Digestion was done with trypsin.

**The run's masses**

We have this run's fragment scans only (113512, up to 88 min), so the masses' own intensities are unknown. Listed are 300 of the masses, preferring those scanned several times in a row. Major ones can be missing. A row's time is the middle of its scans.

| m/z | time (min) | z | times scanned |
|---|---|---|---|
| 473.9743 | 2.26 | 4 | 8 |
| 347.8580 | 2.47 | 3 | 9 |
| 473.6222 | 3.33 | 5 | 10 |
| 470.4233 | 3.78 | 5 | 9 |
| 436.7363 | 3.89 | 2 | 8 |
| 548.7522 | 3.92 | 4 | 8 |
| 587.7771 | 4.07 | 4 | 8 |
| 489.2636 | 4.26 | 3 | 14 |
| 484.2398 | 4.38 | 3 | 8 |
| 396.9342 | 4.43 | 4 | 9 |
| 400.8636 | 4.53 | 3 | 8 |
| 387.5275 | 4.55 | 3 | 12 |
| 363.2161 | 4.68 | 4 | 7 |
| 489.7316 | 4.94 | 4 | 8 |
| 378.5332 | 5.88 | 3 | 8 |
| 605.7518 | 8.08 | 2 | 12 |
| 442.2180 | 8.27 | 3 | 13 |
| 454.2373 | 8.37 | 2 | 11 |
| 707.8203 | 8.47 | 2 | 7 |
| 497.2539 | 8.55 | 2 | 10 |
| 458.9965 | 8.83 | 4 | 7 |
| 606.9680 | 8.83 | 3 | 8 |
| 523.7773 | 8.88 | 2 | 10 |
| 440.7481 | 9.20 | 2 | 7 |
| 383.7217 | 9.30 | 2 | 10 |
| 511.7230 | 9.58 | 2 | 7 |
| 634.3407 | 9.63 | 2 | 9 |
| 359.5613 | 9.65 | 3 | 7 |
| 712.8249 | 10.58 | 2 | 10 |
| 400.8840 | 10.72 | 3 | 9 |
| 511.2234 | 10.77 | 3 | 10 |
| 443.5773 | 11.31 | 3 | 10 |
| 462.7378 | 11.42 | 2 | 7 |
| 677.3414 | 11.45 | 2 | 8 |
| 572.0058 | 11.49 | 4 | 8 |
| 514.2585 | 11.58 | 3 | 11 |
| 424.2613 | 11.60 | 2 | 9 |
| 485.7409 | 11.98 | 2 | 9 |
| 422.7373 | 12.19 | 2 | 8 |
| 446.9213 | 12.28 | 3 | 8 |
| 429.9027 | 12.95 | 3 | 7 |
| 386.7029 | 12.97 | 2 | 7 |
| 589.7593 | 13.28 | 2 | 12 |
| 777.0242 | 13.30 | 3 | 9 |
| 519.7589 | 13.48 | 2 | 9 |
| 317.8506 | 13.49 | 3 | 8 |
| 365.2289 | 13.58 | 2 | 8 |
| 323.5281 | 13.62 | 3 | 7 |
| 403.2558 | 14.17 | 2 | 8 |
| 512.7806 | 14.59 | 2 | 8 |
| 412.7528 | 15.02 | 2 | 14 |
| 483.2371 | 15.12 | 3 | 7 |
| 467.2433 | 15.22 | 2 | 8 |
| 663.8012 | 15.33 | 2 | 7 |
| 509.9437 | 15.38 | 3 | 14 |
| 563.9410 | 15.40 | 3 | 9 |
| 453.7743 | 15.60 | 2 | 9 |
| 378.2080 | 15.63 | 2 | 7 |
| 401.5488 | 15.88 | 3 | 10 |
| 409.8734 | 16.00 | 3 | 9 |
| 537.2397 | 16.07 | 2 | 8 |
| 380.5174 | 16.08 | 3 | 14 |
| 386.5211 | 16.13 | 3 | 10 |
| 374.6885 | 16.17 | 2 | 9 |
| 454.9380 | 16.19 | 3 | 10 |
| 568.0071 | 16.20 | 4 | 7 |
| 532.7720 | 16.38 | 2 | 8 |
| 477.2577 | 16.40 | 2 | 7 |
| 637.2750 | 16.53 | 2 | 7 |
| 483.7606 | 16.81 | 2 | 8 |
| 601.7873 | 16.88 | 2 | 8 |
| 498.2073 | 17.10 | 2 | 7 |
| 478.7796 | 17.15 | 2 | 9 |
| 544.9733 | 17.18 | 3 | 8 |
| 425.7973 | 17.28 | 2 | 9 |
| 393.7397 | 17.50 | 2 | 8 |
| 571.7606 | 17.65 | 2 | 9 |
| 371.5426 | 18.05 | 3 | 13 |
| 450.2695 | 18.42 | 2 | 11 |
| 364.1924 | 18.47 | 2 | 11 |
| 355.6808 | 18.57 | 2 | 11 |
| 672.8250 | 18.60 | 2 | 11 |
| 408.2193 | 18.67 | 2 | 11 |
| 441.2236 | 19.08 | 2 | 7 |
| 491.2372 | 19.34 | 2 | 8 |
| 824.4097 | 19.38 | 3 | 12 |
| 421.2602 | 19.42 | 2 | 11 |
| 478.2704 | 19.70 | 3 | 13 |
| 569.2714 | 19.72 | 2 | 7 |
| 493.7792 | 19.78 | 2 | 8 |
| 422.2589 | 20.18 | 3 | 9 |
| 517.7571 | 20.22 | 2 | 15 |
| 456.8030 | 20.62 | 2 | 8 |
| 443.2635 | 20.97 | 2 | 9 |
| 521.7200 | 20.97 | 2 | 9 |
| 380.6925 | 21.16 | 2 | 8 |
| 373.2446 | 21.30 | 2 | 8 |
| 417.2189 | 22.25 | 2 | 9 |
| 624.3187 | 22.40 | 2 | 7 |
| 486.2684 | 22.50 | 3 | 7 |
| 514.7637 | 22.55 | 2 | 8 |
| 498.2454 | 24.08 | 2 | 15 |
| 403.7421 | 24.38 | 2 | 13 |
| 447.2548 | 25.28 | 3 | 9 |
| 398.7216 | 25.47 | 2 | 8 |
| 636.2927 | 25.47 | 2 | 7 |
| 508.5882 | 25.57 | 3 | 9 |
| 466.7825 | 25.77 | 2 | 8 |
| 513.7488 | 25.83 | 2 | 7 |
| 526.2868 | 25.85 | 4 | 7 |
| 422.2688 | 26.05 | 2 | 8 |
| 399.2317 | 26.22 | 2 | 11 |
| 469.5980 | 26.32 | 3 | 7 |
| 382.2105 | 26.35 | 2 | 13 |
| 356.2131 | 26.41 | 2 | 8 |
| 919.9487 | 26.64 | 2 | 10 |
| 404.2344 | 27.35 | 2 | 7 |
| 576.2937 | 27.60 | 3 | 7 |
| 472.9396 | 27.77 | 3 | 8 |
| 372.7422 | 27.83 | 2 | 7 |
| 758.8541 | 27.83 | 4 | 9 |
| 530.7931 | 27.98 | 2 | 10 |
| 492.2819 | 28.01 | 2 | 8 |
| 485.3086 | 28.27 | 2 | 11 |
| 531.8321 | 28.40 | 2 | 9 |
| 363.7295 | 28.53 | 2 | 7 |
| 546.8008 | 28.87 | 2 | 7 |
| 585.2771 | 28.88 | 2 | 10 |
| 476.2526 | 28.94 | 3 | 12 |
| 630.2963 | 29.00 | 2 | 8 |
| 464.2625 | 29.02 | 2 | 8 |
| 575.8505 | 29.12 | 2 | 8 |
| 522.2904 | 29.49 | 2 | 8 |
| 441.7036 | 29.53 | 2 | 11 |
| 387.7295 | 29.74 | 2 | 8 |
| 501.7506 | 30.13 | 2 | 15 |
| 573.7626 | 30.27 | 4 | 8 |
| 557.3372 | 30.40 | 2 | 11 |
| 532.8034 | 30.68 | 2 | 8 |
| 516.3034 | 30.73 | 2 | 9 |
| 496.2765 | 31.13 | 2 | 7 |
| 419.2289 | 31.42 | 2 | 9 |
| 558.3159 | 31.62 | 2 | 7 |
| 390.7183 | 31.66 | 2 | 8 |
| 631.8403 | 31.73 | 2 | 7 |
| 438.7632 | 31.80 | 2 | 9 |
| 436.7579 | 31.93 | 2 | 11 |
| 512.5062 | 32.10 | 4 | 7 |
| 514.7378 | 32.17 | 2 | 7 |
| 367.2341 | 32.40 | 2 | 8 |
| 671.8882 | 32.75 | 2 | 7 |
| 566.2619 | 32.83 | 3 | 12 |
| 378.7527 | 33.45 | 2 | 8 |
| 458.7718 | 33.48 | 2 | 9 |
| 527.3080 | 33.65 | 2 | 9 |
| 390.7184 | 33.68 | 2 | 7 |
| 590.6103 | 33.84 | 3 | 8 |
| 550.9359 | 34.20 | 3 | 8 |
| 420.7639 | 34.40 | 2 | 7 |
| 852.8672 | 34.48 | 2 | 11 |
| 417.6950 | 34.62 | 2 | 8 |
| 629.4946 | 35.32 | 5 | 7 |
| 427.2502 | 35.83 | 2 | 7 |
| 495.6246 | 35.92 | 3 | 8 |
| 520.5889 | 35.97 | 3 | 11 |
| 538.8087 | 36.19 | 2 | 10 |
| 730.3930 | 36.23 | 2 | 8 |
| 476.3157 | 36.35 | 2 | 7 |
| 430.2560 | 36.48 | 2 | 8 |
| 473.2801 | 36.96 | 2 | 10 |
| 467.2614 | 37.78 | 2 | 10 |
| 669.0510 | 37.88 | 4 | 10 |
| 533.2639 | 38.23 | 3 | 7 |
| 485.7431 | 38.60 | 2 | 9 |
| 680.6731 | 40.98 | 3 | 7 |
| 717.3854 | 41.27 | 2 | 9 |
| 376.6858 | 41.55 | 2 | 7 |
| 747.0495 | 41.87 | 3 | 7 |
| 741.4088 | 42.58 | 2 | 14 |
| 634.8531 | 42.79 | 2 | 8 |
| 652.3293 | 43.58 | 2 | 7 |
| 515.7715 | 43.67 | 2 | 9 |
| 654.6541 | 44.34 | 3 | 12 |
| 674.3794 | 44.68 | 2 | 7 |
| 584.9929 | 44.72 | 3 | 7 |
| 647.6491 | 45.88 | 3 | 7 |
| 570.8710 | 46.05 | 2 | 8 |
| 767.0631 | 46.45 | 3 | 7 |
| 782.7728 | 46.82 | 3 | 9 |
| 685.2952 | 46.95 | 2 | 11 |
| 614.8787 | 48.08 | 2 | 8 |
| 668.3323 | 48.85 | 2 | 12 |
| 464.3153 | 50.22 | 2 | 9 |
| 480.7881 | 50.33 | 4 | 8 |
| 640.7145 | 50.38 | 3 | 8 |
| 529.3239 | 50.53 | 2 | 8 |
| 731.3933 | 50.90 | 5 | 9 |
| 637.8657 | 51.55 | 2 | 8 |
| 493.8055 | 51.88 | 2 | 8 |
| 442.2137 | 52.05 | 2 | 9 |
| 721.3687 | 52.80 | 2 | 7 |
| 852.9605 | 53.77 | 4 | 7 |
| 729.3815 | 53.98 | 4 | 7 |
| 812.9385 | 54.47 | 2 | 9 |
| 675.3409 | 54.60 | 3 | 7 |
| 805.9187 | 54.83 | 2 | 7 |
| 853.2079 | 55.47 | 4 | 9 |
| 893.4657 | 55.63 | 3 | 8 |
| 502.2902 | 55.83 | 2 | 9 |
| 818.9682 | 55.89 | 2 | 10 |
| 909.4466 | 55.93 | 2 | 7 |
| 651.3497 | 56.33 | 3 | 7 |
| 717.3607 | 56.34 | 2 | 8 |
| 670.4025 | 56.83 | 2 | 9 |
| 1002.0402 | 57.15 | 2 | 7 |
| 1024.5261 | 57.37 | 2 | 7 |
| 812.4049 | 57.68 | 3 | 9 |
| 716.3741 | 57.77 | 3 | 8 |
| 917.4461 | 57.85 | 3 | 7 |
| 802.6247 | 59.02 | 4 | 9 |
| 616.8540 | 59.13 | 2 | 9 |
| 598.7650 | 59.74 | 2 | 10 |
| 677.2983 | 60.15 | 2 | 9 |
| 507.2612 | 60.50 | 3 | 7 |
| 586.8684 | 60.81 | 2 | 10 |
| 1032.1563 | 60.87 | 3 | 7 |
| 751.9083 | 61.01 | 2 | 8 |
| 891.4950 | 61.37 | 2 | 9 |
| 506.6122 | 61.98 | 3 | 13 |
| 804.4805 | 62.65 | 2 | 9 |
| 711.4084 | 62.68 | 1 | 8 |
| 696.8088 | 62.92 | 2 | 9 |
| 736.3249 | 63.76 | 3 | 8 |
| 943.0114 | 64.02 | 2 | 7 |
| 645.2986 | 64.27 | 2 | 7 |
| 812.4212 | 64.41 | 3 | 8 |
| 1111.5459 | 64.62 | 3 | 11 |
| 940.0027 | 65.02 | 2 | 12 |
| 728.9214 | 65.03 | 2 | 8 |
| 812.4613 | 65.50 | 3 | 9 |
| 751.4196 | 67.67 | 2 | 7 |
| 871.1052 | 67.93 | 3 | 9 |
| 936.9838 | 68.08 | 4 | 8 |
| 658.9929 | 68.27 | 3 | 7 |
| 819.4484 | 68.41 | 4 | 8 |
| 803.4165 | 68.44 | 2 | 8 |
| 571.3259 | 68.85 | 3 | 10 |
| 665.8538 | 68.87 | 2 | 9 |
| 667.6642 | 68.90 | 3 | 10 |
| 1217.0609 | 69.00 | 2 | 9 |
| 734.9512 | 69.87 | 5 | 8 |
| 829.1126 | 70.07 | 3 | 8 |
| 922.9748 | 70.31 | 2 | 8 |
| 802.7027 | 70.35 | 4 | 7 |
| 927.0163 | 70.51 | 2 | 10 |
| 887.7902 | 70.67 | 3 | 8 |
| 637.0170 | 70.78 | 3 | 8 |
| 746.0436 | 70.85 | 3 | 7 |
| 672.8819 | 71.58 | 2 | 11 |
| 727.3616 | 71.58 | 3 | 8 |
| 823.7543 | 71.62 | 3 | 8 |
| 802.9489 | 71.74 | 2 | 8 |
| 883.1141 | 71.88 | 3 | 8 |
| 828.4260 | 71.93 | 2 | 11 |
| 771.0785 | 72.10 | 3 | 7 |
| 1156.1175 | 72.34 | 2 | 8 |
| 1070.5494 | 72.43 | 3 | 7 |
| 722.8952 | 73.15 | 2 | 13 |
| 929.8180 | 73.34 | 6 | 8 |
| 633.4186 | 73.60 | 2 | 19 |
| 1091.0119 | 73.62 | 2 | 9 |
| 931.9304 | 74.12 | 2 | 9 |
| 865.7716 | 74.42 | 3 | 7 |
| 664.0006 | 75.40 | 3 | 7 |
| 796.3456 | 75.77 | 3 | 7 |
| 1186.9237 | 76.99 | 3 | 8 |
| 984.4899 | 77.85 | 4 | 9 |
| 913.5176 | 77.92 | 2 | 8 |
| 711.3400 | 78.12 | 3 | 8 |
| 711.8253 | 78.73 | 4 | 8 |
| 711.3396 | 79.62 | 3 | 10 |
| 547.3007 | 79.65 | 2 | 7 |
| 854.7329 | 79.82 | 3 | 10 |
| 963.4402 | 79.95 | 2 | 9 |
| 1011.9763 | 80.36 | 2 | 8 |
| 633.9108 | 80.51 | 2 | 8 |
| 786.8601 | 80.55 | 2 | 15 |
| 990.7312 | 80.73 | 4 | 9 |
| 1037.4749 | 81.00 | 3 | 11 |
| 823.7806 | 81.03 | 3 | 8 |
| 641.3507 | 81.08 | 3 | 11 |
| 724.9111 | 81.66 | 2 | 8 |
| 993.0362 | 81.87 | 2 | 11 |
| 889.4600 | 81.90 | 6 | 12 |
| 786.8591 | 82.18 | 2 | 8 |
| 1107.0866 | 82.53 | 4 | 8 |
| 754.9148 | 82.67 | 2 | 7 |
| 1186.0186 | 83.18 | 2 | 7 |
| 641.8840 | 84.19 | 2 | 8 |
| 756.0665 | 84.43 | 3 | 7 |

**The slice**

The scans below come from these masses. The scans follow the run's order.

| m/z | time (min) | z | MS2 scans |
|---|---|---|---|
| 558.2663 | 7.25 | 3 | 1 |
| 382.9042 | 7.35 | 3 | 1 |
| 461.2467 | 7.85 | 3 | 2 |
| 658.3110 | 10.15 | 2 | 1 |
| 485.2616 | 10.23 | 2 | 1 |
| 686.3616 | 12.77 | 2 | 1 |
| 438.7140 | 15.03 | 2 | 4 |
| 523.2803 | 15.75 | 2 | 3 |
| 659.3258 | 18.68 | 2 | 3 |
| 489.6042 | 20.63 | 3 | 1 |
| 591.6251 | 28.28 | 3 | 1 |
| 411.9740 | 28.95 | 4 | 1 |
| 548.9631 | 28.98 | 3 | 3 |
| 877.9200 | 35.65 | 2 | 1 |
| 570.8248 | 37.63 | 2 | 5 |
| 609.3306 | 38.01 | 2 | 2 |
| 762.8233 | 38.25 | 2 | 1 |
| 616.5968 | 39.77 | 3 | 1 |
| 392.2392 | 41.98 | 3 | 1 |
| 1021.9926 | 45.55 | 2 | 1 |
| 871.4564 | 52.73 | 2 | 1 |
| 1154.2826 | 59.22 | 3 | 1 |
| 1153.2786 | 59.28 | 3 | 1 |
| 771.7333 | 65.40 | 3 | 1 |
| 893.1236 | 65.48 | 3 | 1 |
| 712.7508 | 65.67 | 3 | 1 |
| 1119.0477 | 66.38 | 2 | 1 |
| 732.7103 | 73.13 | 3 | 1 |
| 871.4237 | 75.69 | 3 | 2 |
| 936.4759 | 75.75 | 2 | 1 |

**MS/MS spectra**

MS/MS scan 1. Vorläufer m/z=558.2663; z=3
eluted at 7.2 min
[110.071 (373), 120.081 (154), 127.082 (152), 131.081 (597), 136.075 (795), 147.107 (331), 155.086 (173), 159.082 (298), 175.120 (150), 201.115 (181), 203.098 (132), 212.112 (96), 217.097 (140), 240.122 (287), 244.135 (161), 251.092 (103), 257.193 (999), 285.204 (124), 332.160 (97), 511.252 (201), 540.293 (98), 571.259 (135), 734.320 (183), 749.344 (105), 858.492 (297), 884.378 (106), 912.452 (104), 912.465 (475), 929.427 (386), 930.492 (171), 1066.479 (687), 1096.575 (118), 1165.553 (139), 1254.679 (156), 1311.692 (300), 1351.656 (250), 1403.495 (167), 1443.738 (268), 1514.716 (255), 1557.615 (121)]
Peak identities:
929.427: y9
1066.479: y10 +H
1165.553: y11 +V
1351.656: y13 +SV
1514.716: y14 +Y
749.344: y14-NH3²⁺
131.081: a2
110.071: Imm-H
136.075: Imm-Y
Rank 1: SAYSVVHGDTSSTYAK - 0.50

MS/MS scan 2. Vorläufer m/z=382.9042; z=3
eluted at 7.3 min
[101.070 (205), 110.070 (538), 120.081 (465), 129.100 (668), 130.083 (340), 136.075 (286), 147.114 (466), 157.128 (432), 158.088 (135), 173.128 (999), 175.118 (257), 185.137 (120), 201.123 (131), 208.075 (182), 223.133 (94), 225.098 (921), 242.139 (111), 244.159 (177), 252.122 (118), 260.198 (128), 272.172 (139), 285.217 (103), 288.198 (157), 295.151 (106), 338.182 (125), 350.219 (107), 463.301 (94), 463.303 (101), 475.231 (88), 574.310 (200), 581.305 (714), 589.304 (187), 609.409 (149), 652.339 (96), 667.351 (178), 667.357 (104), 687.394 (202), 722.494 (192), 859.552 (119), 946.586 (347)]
Peak identities:
147.114: y1 +K
260.198: y2 +I
609.409: y5 +HVL
722.494: y6 +I
859.552: y7 +H
946.586: y8 +S
201.123: b2 +TV
338.182: b6²⁺
173.128: a2
350.219: int IHV
463.303: int IHVL
110.070: Imm-H
Rank 1: TVSHIHVLIK - 0.95

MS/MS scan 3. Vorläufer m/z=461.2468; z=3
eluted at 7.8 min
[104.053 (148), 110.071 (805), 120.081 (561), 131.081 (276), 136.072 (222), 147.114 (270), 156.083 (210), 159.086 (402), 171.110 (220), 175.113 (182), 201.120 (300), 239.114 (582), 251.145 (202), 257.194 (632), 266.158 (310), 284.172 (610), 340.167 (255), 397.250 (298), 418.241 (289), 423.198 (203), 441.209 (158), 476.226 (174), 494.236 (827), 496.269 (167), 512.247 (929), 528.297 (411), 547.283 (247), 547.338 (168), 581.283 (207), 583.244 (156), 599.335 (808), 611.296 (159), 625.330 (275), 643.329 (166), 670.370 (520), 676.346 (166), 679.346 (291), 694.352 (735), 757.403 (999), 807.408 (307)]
Peak identities:
147.114: y1 +K
284.172: y2 +H
528.297: y4 +ML
599.335: y5 +A
670.370: y6 +A
757.403: y7 +S
239.114: b2 +TH
441.209: b4 +TT
512.247: b5 +A
625.330: b6 +I
423.198: b4-H2O
494.236: b5-H2O
694.352: b7-H2O
104.053: Imm-M
110.071: Imm-H
Rank 1: THTTAISAAMLHK - 0.99

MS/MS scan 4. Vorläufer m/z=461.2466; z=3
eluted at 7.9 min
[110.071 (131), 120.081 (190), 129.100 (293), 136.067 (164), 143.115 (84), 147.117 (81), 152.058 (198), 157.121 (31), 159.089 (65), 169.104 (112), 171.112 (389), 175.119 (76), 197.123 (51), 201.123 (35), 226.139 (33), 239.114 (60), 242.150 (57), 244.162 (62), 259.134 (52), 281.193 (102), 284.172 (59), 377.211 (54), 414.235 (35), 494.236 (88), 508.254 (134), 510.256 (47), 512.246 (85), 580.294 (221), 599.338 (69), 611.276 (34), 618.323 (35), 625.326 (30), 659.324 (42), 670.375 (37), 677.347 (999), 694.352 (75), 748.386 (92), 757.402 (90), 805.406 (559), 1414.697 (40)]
The same precursor as scan 3 and at about the same time. The peaks in common include that scan's b2, b5, b6, y2, y5, y6 and y7.
Peak identities:
284.172: y2 +HK
599.338: y5 +AML
670.375: y6 +A
757.402: y7 +S
239.114: b2 +TH
512.246: b5 +TTA
625.326: b6 +I
618.323: b12²⁺
494.236: b5-H2O
694.352: b7-H2O
110.071: Imm-H
Rank 1: THTTAISAAMLHK - 0.90

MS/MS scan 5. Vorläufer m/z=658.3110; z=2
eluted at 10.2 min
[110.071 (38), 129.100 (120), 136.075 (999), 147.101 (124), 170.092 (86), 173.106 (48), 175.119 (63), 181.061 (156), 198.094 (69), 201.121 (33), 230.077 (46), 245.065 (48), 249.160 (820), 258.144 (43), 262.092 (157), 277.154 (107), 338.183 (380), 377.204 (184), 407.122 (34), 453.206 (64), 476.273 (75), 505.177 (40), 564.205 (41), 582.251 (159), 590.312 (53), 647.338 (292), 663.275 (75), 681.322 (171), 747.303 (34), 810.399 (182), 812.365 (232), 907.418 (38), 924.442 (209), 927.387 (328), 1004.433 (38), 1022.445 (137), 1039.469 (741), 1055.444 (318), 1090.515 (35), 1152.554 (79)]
Peak identities:
377.204: y3 +TEK
476.273: y4 +V
590.312: y5 +N
647.338: y6 +G
810.399: y7 +Y
924.442: y8 +N
1039.469: y9 +D
1152.554: y10 +I
277.154: b2 +YI
258.144: y2-H2O
907.418: y8-NH3
249.160: a2
230.077: int DN
136.075: Imm-Y
Rank 1: YIDNYGNVTEK - 0.99
Probably mixed in: NM(ox)QDMVEDYR/2 at m/z 658.77, with y1 175.119, y2 338.183, y3 453.206, y4 582.251, y5 681.322, y6 812.365, y7 927.387, y8 1055.444

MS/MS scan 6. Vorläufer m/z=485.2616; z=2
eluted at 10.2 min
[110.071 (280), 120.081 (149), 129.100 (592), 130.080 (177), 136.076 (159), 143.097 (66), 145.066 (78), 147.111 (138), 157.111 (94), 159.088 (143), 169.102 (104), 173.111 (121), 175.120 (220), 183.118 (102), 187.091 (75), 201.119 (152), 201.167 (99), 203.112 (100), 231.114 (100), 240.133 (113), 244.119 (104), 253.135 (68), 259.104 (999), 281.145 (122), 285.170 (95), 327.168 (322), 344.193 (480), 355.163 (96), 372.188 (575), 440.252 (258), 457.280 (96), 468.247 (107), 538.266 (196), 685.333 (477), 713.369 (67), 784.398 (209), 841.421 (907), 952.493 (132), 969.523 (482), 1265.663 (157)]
Peak identities:
175.120: y1 +R
538.266: y4 +FSE
685.333: y5 +F
784.398: y6 +V
841.421: y7 +G
969.523: precursor
120.081: Imm-F
Rank 1: KGVFFSER - 0.99

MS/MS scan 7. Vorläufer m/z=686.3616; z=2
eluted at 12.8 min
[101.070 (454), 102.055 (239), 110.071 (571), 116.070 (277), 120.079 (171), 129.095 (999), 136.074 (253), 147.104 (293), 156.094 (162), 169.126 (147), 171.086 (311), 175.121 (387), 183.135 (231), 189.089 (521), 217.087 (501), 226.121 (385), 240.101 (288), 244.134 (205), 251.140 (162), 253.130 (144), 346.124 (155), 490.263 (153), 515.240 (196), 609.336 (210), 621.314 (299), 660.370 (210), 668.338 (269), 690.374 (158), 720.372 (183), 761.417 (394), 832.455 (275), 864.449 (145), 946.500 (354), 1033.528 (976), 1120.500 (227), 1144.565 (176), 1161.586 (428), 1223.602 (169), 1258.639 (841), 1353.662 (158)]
Peak identities:
175.121: y1 +R
490.263: y4 +VTD
660.370: y6 +AV
761.417: y7 +T
832.455: y8 +A
946.500: y9 +N
1033.528: y10 +S
1161.586: y11 +Q
1258.639: y12 +P
1144.565: y11-NH3
621.314: y12-NH3²⁺
864.449: b9-H2O
101.070: Imm-Q
Rank 1: LPQSNATAVVTDR - 0.99

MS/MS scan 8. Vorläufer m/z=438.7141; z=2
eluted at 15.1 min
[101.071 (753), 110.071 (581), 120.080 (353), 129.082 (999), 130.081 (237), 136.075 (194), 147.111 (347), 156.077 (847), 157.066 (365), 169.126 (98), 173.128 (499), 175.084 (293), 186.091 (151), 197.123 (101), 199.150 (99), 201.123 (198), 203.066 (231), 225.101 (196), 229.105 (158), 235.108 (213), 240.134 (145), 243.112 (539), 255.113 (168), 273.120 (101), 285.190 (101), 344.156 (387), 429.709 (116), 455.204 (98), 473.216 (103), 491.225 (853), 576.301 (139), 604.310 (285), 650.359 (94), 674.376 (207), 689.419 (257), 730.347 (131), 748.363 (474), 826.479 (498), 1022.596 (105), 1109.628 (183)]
Peak identities:
156.077: y1 +H
243.112: y2 +S
344.156: y3 +T
491.225: y4 +F
604.310: y5 +I
748.363: y7 +GS
273.120: b4
225.101: y2-H2O
473.216: y4-H2O
730.347: y7-H2O
101.071: a2
429.709: precursor-H2O²⁺
173.128: int SI-CO
201.123: int SI
110.071: Imm-H
120.080: Imm-F
Rank 1: GAGSIFTSH - 0.99

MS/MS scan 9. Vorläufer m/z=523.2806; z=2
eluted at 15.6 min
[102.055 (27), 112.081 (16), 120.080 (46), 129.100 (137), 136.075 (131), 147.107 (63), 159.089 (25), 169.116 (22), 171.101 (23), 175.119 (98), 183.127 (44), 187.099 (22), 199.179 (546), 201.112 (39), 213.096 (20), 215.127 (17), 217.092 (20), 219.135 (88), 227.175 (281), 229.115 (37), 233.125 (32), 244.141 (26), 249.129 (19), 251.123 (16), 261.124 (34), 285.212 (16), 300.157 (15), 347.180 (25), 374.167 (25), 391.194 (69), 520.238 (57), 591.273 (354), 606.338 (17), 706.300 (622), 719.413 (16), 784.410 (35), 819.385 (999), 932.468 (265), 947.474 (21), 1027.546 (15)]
Peak identities:
175.119: y1 +R
391.194: y3 +SE
520.238: y4 +E
591.273: y5 +A
706.300: y6 +D
819.385: y7 +I
932.468: y8 +L
227.175: b2 +IL
374.167: y3-NH3
199.179: a2
300.157: int IDA
102.055: Imm-E
Rank 1: ILIDAESER - 0.99

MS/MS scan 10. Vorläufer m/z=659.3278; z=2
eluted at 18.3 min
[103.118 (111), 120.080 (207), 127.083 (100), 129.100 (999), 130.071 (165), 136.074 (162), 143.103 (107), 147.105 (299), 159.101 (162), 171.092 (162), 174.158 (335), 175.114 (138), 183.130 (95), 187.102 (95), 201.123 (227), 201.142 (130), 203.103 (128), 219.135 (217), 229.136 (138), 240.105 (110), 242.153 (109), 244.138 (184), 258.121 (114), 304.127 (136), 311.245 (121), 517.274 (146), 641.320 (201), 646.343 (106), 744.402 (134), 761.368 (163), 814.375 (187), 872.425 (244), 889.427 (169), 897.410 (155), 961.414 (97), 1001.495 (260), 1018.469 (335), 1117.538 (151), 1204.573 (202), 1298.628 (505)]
Peak identities:
646.343: y5
761.368: y6 +D
889.427: y7 +Q
1018.469: y8 +E
1117.538: y9 +V
1204.573: y10 +S
201.123: b2 +IS
Rank 1: ISVEQDLEQEK - 0.99

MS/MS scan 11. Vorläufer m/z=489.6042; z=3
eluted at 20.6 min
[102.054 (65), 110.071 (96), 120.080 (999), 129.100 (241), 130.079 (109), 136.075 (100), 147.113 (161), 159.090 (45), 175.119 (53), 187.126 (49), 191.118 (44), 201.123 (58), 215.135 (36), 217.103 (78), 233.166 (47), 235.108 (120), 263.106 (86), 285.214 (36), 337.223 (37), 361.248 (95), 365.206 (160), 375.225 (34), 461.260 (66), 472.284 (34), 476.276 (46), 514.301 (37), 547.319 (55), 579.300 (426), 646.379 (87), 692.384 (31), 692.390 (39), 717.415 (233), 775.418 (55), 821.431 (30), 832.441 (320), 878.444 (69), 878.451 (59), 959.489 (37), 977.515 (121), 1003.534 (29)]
Peak identities:
147.113: y1 +K
375.225: y3 +LD
476.276: y4 +T
646.379: y6 +GL
775.418: y7 +E
1003.534: y9 +DL
365.206: b3 +RAH
579.300: b5 +VD
692.384: b6 +L
821.431: b7 +E
878.451: b8 +G
102.054: Imm-E
110.071: Imm-H
Rank 1: RAHVDLEGLTLDK - 0.99

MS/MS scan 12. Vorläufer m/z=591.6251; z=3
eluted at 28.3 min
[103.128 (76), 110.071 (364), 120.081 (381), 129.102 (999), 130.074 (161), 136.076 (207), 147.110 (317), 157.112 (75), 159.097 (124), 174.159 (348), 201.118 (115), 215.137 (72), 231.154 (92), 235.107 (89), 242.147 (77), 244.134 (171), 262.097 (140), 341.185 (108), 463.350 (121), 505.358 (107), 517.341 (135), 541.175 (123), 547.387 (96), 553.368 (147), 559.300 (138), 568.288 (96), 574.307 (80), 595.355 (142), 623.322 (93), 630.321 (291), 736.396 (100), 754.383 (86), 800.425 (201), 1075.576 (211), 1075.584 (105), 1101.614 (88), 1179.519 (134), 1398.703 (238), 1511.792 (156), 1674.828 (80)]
Peak identities:
623.322: y5
736.396: y6 +L
1075.576: y9 +PEL
1398.703: y12 +GEH
1511.792: y13 +L
129.102: y1-H2O
244.134: y2-NH3
110.071: Imm-H
120.081: Imm-F
Rank 1: NM(ox)LGEHPELLNTFNK - 0.75

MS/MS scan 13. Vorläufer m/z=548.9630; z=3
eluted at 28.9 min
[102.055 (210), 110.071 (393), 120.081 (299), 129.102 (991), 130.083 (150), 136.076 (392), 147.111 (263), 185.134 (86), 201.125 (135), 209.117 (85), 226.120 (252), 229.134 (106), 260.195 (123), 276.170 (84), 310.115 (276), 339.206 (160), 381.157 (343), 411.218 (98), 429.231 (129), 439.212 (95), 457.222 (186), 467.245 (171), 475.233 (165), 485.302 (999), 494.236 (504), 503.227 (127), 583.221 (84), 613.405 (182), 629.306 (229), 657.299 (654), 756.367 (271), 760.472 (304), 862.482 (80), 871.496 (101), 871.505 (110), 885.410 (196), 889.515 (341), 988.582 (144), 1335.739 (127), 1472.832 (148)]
Peak identities:
147.111: y1 +K
260.195: y2 +L
613.405: y5 +KPQ
760.472: y6 +F
889.515: y7 +E
988.582: y8 +V
1472.832: y12
310.115: b3 +DGH
494.236: b5 +AL
657.299: b6 +Y
756.367: b7 +V
885.410: b8 +E
129.102: y1-H2O
871.505: y7-H2O
629.306: a6
226.120: int PQ
276.170: int FK
102.055: Imm-E
110.071: Imm-H
120.081: Imm-F
136.076: Imm-Y
Rank 1: DGHALYVEFKPQLK - 0.99

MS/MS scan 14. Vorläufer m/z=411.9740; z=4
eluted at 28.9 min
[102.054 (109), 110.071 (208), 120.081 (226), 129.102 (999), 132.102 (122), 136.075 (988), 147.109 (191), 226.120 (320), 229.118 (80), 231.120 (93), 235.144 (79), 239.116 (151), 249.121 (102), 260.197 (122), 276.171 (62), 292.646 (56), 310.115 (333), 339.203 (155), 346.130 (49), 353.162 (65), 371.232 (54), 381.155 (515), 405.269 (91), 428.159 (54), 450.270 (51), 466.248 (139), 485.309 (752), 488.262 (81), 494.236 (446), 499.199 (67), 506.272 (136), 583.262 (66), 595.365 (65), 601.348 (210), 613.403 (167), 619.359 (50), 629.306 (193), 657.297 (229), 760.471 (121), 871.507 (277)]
The same neutral mass as scan 13, in a different charge state and at about the same time. The peaks in common include scan 13's b3, b5, b6, y2, y5 and y6.
Peak identities:
260.197: y2 +LK
485.309: y4 +PQ
613.403: y5 +K
760.471: y6 +F
310.115: b3 +DGH
381.155: b4 +A
494.236: b5 +L
657.297: b6 +Y
129.102: y1-H2O
371.232: y3-NH3
871.507: y7-H2O
629.306: a6
226.120: int PQ
229.118: int VE
276.171: int FK
339.203: int PQL
102.054: Imm-E
110.071: Imm-H
120.081: Imm-F
136.075: Imm-Y
Rank 1: DGHALYVEFKPQLK - 0.99

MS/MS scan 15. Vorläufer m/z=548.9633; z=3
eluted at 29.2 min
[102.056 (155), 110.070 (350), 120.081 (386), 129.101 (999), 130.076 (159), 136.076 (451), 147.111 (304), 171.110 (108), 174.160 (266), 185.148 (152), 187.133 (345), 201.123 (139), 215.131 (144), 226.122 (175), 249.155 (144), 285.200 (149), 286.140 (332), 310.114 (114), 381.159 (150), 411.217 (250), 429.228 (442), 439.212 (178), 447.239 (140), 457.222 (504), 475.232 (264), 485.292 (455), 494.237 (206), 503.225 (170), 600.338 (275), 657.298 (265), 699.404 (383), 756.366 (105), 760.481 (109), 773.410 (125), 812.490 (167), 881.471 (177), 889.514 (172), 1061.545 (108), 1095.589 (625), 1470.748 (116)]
The same precursor as scan 13 and at about the same time. The peaks in common include scan 13's b3, b5, b6, b7, y1, y6 and y7.
Peak identities:
147.111: y1 +K
760.481: y6
889.514: y7 +E
310.114: b3 +DGH
494.237: b5 +AL
657.298: b6 +Y
756.366: b7 +V
129.101: y1-H2O
102.056: Imm-E
110.070: Imm-H
120.081: Imm-F
136.076: Imm-Y
Rank 1: DGHALYVEFKPQLK - 0.99
Probably mixed in: ADVIVGLPEGK/2 at m/z 549.31, with b3 286.140, y6 600.338, y7 699.404, y8 812.490

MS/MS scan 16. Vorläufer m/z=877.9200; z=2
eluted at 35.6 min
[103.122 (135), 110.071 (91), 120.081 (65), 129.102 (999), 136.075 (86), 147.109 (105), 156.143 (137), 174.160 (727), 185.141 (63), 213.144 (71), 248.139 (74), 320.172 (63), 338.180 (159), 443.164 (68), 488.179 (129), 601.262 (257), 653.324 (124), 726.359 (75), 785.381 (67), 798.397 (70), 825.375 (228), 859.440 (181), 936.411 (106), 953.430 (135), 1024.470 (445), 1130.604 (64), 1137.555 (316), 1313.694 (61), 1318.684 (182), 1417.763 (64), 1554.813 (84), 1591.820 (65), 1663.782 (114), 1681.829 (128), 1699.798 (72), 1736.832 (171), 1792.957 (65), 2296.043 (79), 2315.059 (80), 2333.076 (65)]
Peak identities:
653.324: y6
825.375: y8 +GD
953.430: y9 +Q
1024.470: y10 +A
1137.555: y11 +L
129.102: y1-H2O
936.411: y9-NH3
488.179: b4-NH3
601.262: b5-NH3
785.381: b7-NH3
248.139: a2
120.081: Imm-F
136.075: Imm-Y
Rank 1: QFDNLLAQGDYSNAAK - 0.90

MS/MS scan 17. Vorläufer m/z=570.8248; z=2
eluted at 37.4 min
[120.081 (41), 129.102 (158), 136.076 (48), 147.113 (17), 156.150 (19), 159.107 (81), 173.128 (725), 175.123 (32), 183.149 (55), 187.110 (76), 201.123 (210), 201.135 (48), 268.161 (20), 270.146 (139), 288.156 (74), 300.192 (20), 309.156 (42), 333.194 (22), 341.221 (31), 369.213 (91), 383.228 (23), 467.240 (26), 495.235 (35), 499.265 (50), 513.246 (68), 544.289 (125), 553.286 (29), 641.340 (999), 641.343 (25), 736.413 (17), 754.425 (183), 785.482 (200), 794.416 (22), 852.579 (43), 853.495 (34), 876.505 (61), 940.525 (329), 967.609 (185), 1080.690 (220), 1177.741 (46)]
Peak identities:
147.113: y1 +K
333.194: y2 +W
544.289: y4 +PN
641.340: y5 +P
754.425: y6 +L
853.495: y7 +V
940.525: y8 +S
201.123: b2 +TV
288.156: b3 +S
129.102: y1-H2O
270.146: b3-H2O
369.213: b4-H2O
173.128: a2
300.192: int SVL
309.156: int PPN
495.235: int PPNW
Rank 1: TVSVLPPNWK - 0.99

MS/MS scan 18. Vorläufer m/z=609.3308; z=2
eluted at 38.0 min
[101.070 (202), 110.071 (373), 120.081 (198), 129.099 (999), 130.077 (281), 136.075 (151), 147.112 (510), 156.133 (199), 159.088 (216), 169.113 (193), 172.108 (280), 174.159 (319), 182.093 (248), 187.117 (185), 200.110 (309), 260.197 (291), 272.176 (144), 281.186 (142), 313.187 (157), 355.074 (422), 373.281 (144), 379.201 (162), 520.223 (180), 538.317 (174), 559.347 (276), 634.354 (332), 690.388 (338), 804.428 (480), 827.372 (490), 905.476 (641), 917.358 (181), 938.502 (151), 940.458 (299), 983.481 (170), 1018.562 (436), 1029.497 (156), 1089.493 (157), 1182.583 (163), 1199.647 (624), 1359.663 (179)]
Peak identities:
147.112: y1 +K
260.197: y2 +L
373.281: y3 +I
559.347: y5 +GE
690.388: y6 +M
804.428: y7 +N
905.476: y8 +T
1018.562: y9 +L
313.187: b3 +QAL
182.093: b2-H2O
827.372: b8-H2O
940.458: b9-H2O
101.070: a1
172.108: a2
Rank 1: QALTNMGEILK - 0.99

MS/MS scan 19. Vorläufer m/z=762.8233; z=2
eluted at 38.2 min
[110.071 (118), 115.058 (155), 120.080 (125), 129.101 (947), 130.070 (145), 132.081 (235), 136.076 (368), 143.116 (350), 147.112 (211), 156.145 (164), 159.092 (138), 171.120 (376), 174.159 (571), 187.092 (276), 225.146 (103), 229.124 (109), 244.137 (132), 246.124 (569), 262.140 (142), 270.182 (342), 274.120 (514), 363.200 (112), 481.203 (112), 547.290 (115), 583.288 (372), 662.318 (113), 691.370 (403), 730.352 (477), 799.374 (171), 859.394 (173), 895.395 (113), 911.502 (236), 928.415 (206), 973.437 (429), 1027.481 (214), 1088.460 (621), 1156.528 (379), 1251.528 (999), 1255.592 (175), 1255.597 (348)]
Peak identities:
363.200: y3 +STR
583.288: y5 +GY
730.352: y6 +F
859.394: y7 +E
973.437: y8 +N
1088.460: y9 +D
1251.528: y10 +Y
274.120: b2 +SW
246.124: a2
120.080: Imm-F
136.076: Imm-Y
159.092: Imm-W
Rank 1: SWYDNEFGYSTR - 0.99

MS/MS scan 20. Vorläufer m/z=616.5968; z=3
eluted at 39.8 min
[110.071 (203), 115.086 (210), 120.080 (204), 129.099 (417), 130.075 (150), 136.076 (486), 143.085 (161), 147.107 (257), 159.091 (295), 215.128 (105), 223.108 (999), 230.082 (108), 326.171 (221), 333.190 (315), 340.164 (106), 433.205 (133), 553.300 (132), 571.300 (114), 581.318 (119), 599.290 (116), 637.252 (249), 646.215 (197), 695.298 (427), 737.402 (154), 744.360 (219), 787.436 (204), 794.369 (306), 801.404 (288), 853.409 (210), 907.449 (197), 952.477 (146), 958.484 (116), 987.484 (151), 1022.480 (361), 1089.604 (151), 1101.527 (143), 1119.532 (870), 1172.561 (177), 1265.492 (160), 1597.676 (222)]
Peak identities:
333.190: y2 +WK
853.409: y6
952.477: y7 +V
1597.676: y12
223.108: a2
110.071: Imm-H
136.076: Imm-Y
159.091: Imm-W
Rank 1: SYDDDYHVYEIDWK - 0.80

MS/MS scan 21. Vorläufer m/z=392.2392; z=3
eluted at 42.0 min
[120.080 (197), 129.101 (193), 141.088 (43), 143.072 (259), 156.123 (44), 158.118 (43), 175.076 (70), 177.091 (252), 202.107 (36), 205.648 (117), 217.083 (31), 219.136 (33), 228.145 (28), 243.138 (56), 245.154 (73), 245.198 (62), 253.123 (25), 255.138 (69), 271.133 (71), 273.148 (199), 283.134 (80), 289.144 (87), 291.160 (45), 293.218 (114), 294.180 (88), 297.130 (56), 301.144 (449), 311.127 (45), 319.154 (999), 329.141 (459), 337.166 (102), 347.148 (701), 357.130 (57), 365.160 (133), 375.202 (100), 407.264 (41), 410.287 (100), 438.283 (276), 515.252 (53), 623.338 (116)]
Peak identities:
294.180: y2 +FK
407.264: y3 +L
623.338: y5 +TD
228.145: b2 +AR
438.283: b4 +PI
129.101: y1-H2O
410.287: a4
120.080: Imm-F
Rank 1: ARPIITDLFK isolated at M+1 - 0.80

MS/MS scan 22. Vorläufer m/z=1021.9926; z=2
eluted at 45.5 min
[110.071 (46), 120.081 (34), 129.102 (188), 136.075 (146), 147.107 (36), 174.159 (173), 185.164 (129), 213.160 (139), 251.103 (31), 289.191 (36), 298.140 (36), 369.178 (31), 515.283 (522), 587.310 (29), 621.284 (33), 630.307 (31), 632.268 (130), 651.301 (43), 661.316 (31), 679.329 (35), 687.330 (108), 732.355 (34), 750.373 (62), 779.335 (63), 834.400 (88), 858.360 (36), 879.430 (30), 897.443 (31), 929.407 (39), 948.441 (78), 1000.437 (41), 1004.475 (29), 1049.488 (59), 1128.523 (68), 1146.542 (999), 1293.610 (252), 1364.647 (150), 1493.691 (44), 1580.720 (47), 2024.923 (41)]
Peak identities:
289.191: y3 +AAK
515.283: y5 +PE
630.307: y6 +D
687.330: y7 +G
834.400: y8 +F
948.441: y9 +N
1049.488: y10 +T
1146.542: y11 +P
1293.610: y12 +F
1364.647: y13 +A
1493.691: y14 +E
1580.720: y15 +S
213.160: b2 +VL
679.329: b6
750.373: b7 +A
129.102: y1-H2O
1128.523: y11-H2O
661.316: b6-H2O
732.355: b7-H2O
879.430: b8-H2O
185.164: a2
251.103: int YS
298.140: int PEA
369.178: int PEAA
632.268: int PTNFGD
120.081: Imm-F
136.075: Imm-Y
Rank 1: VLYSSEAFPTNFGDPEAAK - 0.99

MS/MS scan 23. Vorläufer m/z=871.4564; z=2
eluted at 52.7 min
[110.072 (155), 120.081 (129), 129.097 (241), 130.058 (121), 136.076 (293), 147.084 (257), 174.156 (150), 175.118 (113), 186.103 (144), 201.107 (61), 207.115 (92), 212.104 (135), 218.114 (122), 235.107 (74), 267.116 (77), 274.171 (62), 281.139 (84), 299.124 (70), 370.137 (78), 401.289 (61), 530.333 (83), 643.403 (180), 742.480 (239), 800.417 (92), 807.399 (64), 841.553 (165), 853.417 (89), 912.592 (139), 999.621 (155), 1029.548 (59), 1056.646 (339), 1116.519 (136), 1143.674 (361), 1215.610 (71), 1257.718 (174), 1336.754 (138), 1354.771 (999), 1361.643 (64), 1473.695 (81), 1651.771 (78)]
Peak identities:
175.118: y1 +R
401.289: y3 +II
530.333: y4 +E
643.403: y5 +L
742.480: y6 +V
841.553: y7 +V
912.592: y8 +A
999.621: y9 +S
1056.646: y10 +G
1143.674: y11 +S
1257.718: y12 +N
1354.771: y13 +P
1336.754: y13-H2O
370.137: b5-H2O
212.104: int PN
Rank 1: GGASDPNSGSAVVLEIIR - 0.99

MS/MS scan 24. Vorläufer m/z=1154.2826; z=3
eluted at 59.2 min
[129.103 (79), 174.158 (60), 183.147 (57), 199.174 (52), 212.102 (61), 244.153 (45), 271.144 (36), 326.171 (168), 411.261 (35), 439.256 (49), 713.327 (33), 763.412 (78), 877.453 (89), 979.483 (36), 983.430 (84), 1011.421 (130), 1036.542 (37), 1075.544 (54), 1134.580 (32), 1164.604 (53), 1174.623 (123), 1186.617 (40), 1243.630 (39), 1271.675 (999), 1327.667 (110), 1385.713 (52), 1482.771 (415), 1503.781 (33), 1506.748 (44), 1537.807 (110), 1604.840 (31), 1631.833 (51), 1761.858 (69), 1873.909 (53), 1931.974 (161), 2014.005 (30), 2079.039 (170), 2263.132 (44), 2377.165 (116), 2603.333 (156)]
Peak identities:
763.412: y7
877.453: y8 +N
1174.623: y11 +PTV
1271.675: y12 +P
1385.713: y13 +N
1482.771: y14 +P
1036.542: b9
1164.604: b10 +Q
1327.667: b11 +Y
1537.807: b13 +PI
212.102: int PN
326.171: int PID
439.256: int IPID
Rank 1: YGKPIYTNVQYPIPIDIPNPPTVNPTGVYAR isolated at M+3 - 0.90

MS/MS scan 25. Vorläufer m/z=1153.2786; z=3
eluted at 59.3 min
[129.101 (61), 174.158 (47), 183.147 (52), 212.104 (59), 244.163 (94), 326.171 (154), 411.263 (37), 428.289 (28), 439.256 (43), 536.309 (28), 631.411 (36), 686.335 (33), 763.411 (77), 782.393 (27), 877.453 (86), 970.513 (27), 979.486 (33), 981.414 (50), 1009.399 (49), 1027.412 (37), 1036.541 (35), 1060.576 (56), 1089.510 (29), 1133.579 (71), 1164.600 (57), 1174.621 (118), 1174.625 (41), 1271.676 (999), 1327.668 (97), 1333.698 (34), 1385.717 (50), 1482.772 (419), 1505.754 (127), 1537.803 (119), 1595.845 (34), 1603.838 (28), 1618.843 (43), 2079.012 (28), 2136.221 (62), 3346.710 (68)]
Peak identities:
763.411: y7
877.453: y8 +N
1174.621: y11 +PTV
1271.676: y12 +P
1385.717: y13 +N
1482.772: y14 +P
1595.845: y15 +I
1036.541: b9
1164.600: b10 +Q
1327.668: b11 +Y
1537.803: b13 +PI
212.104: int PN
326.171: int PID
439.256: int IPID
536.309: int PIPID
Rank 1: YGKPIYTNVQYPIPIDIPNPPTVNPTGVYAR - 0.90

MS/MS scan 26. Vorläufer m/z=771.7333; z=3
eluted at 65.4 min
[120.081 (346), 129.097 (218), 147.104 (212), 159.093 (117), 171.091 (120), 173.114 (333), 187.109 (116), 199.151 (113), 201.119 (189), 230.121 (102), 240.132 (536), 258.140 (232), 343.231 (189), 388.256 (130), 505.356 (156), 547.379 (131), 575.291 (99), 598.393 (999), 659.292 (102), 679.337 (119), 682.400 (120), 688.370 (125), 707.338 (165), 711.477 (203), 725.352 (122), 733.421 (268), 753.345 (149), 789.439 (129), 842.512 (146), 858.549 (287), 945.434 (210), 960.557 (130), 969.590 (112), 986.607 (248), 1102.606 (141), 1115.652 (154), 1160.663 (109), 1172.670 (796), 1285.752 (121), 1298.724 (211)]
Peak identities:
789.439: y7
1102.606: y10 +AEL
1298.724: y12 +PV
659.292: b6
Rank 1: SDVEEVQQVPVAELTIEDALK isolated at M+1 - 0.60

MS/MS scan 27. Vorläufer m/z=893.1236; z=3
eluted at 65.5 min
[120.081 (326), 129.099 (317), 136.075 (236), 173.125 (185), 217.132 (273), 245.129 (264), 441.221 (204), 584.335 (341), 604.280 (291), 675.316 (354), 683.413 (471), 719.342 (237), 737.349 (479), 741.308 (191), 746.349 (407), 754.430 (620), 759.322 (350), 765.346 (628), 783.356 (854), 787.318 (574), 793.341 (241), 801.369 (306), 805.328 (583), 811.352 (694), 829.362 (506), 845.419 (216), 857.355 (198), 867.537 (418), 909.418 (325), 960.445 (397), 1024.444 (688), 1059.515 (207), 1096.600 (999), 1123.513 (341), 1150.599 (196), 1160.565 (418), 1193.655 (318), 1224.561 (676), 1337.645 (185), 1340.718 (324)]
Peak identities:
441.221: y3 +M(ox)FK
604.280: y4 +Y
675.316: y5 +A
746.349: y6 +A
909.418: y7 +Y
1024.444: y8 +D
1123.513: y9 +V
1224.561: y10 +T
1337.645: y11 +I
584.335: b5
683.413: b6 +V
867.537: b8 +AI
1096.600: b10 +ND
1193.655: b11 +P
1340.718: b12 +F
845.419: y7-CH4SO
960.445: y8-CH4SO
1059.515: y9-CH4SO
1160.565: y10-CH4SO
217.132: int PF-CO
245.129: int PF
120.081: Imm-F
136.075: Imm-Y
Rank 1: KNIEVVAINDPFITVDYAAYM(ox)FK - 0.99

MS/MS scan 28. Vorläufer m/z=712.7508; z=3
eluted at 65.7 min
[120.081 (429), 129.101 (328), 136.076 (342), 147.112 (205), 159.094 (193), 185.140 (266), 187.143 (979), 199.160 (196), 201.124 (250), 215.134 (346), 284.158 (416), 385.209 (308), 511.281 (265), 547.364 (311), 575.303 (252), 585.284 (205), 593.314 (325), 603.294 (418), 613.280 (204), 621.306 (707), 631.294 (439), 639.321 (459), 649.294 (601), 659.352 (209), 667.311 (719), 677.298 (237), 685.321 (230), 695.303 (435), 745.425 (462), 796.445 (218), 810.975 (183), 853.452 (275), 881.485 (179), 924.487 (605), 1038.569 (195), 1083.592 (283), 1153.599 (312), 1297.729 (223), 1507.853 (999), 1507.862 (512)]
Peak identities:
796.445: y7
1083.592: y10 +SSI
1297.729: y12 +TL
1507.862: y14 +PI
810.975: y15²⁺ +I
745.425: y14-H2O²⁺
284.158: b3-H2O
385.209: b4-H2O
187.143: a2
Rank 1: TISTIIPITLSSIHSIGNIR - 0.90

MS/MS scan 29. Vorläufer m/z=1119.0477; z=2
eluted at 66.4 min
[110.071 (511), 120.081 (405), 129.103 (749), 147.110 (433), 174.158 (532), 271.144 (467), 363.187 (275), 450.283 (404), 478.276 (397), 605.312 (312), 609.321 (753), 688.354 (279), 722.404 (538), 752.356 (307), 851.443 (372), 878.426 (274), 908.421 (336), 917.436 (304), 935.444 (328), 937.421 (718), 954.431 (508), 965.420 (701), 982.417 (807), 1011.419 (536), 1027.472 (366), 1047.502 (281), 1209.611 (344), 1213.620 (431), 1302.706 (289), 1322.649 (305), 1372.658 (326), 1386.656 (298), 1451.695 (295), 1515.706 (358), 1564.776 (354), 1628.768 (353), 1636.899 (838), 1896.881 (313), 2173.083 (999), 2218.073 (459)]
Peak identities:
363.187: y3 +TDK
605.312: y5 +EL
752.356: y6 +M(ox)
1386.656: y12
1515.706: y13 +E
1628.768: y14 +I
1896.881: y16 +HM
478.276: b4
609.321: b5 +M
722.404: b6 +I
851.443: b7 +E
1209.611: b11
1372.658: b12 +Y
129.103: y1-H2O
688.354: y6-CH4SO
1322.649: y12-CH4SO
1451.695: y13-CH4SO
1564.776: y14-CH4SO
450.283: a4
110.071: Imm-H
Rank 1: ILNHMIETGAEYIM(ox)ELTDK - 0.99

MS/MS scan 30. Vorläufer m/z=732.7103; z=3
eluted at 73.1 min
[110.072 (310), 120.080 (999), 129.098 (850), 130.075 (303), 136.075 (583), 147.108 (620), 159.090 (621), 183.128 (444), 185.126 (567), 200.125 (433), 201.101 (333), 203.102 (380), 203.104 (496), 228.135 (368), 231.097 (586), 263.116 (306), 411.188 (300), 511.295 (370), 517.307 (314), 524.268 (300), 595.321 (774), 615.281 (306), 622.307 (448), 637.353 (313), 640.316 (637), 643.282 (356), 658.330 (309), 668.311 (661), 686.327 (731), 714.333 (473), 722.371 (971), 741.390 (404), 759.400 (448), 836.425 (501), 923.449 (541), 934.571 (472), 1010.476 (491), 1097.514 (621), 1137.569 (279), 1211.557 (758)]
Peak identities:
524.268: y4
722.371: y6 +PT
836.425: y7 +N
923.449: y8 +S
1010.476: y9 +S
1097.514: y10 +S
1211.557: y11 +N
228.135: b2 +QV
759.400: b7
411.188: b4-NH3
741.390: b7-H2O
120.080: Imm-F
Rank 1: QVEALFALLNSSSNPTETFK - 0.90

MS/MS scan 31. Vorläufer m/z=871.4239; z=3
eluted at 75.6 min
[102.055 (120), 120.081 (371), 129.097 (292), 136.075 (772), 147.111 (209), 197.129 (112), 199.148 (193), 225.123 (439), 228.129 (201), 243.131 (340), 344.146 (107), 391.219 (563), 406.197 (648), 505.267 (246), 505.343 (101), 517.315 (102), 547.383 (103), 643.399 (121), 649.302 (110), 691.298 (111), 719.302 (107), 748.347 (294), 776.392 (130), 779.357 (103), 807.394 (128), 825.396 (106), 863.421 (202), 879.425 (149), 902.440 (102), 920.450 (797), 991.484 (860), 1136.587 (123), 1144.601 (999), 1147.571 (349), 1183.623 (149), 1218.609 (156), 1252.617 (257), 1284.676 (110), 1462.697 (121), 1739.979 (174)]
Peak identities:
147.111: y1 +K
776.392: y6
863.421: y7 +S
920.450: y8 +G
991.484: y9 +A
1147.571: y11 +GV
1218.609: y12 +A
1462.697: y14 +DE
243.131: b2 +(ac)-SI
406.197: b3 +Y
505.267: b4 +V
748.347: b6 +NE
902.440: y8-H2O
225.123: b2-H2O
102.055: a1
344.146: int VDE
120.081: Imm-F
136.075: Imm-Y
Rank 1: (ac)-SIYVNEFVGVDEAGVAGSEQQPFK - 0.99

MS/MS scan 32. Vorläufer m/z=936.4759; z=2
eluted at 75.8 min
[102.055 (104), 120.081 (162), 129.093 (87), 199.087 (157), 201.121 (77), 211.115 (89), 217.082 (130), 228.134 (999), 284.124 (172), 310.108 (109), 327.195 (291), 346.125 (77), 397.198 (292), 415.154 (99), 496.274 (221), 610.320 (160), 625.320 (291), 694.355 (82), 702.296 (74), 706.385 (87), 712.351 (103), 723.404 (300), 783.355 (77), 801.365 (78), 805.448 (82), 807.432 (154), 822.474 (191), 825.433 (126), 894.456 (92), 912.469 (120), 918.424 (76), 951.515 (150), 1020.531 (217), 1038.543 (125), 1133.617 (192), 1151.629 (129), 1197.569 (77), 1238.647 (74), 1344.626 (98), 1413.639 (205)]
Peak identities:
894.456: y9
201.121: y2-NH3
Rank 1: TTTTTTLAPSQGTSTTTAK isolated at M+3 - 0.60

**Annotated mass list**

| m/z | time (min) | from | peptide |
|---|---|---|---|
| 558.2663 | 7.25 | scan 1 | SAYSVVHGDTSSTYAK (uncertain) |
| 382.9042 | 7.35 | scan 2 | TVSHIHVLIK |
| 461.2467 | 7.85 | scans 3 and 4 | THTTAISAAMLHK |
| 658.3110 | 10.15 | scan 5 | YIDNYGNVTEK |
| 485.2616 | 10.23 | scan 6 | KGVFFSER |
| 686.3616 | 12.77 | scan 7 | LPQSNATAVVTDR |
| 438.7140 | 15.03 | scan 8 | GAGSIFTSH |
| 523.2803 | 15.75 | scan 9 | ILIDAESER |
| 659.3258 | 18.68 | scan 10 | ISVEQDLEQEK |
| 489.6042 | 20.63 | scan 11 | RAHVDLEGLTLDK |
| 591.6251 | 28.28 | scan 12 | NM(ox)LGEHPELLNTFNK (uncertain) |
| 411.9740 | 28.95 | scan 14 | DGHALYVEFKPQLK |
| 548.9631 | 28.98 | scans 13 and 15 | DGHALYVEFKPQLK |
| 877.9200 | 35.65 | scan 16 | QFDNLLAQGDYSNAAK |
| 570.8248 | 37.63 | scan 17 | TVSVLPPNWK |
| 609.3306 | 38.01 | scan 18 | QALTNMGEILK |
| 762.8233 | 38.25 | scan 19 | SWYDNEFGYSTR |
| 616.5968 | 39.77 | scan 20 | SYDDDYHVYEIDWK (uncertain) |
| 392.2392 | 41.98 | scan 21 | ARPIITDLFK isolated at M+1 (uncertain) |
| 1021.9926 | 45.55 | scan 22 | VLYSSEAFPTNFGDPEAAK |
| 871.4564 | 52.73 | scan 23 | GGASDPNSGSAVVLEIIR |
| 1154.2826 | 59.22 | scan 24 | YGKPIYTNVQYPIPIDIPNPPTVNPTGVYAR isolated at M+3 |
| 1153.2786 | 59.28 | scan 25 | YGKPIYTNVQYPIPIDIPNPPTVNPTGVYAR |
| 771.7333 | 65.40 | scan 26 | SDVEEVQQVPVAELTIEDALK isolated at M+1 (uncertain) |
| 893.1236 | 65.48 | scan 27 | KNIEVVAINDPFITVDYAAYM(ox)FK |
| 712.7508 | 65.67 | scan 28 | TISTIIPITLSSIHSIGNIR |
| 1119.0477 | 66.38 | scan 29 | ILNHMIETGAEYIM(ox)ELTDK |
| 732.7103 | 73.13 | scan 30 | QVEALFALLNSSSNPTETFK |
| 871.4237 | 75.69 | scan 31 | (ac)-SIYVNEFVGVDEAGVAGSEQQPFK |
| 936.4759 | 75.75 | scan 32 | TTTTTTLAPSQGTSTTTAK isolated at M+3 (uncertain) |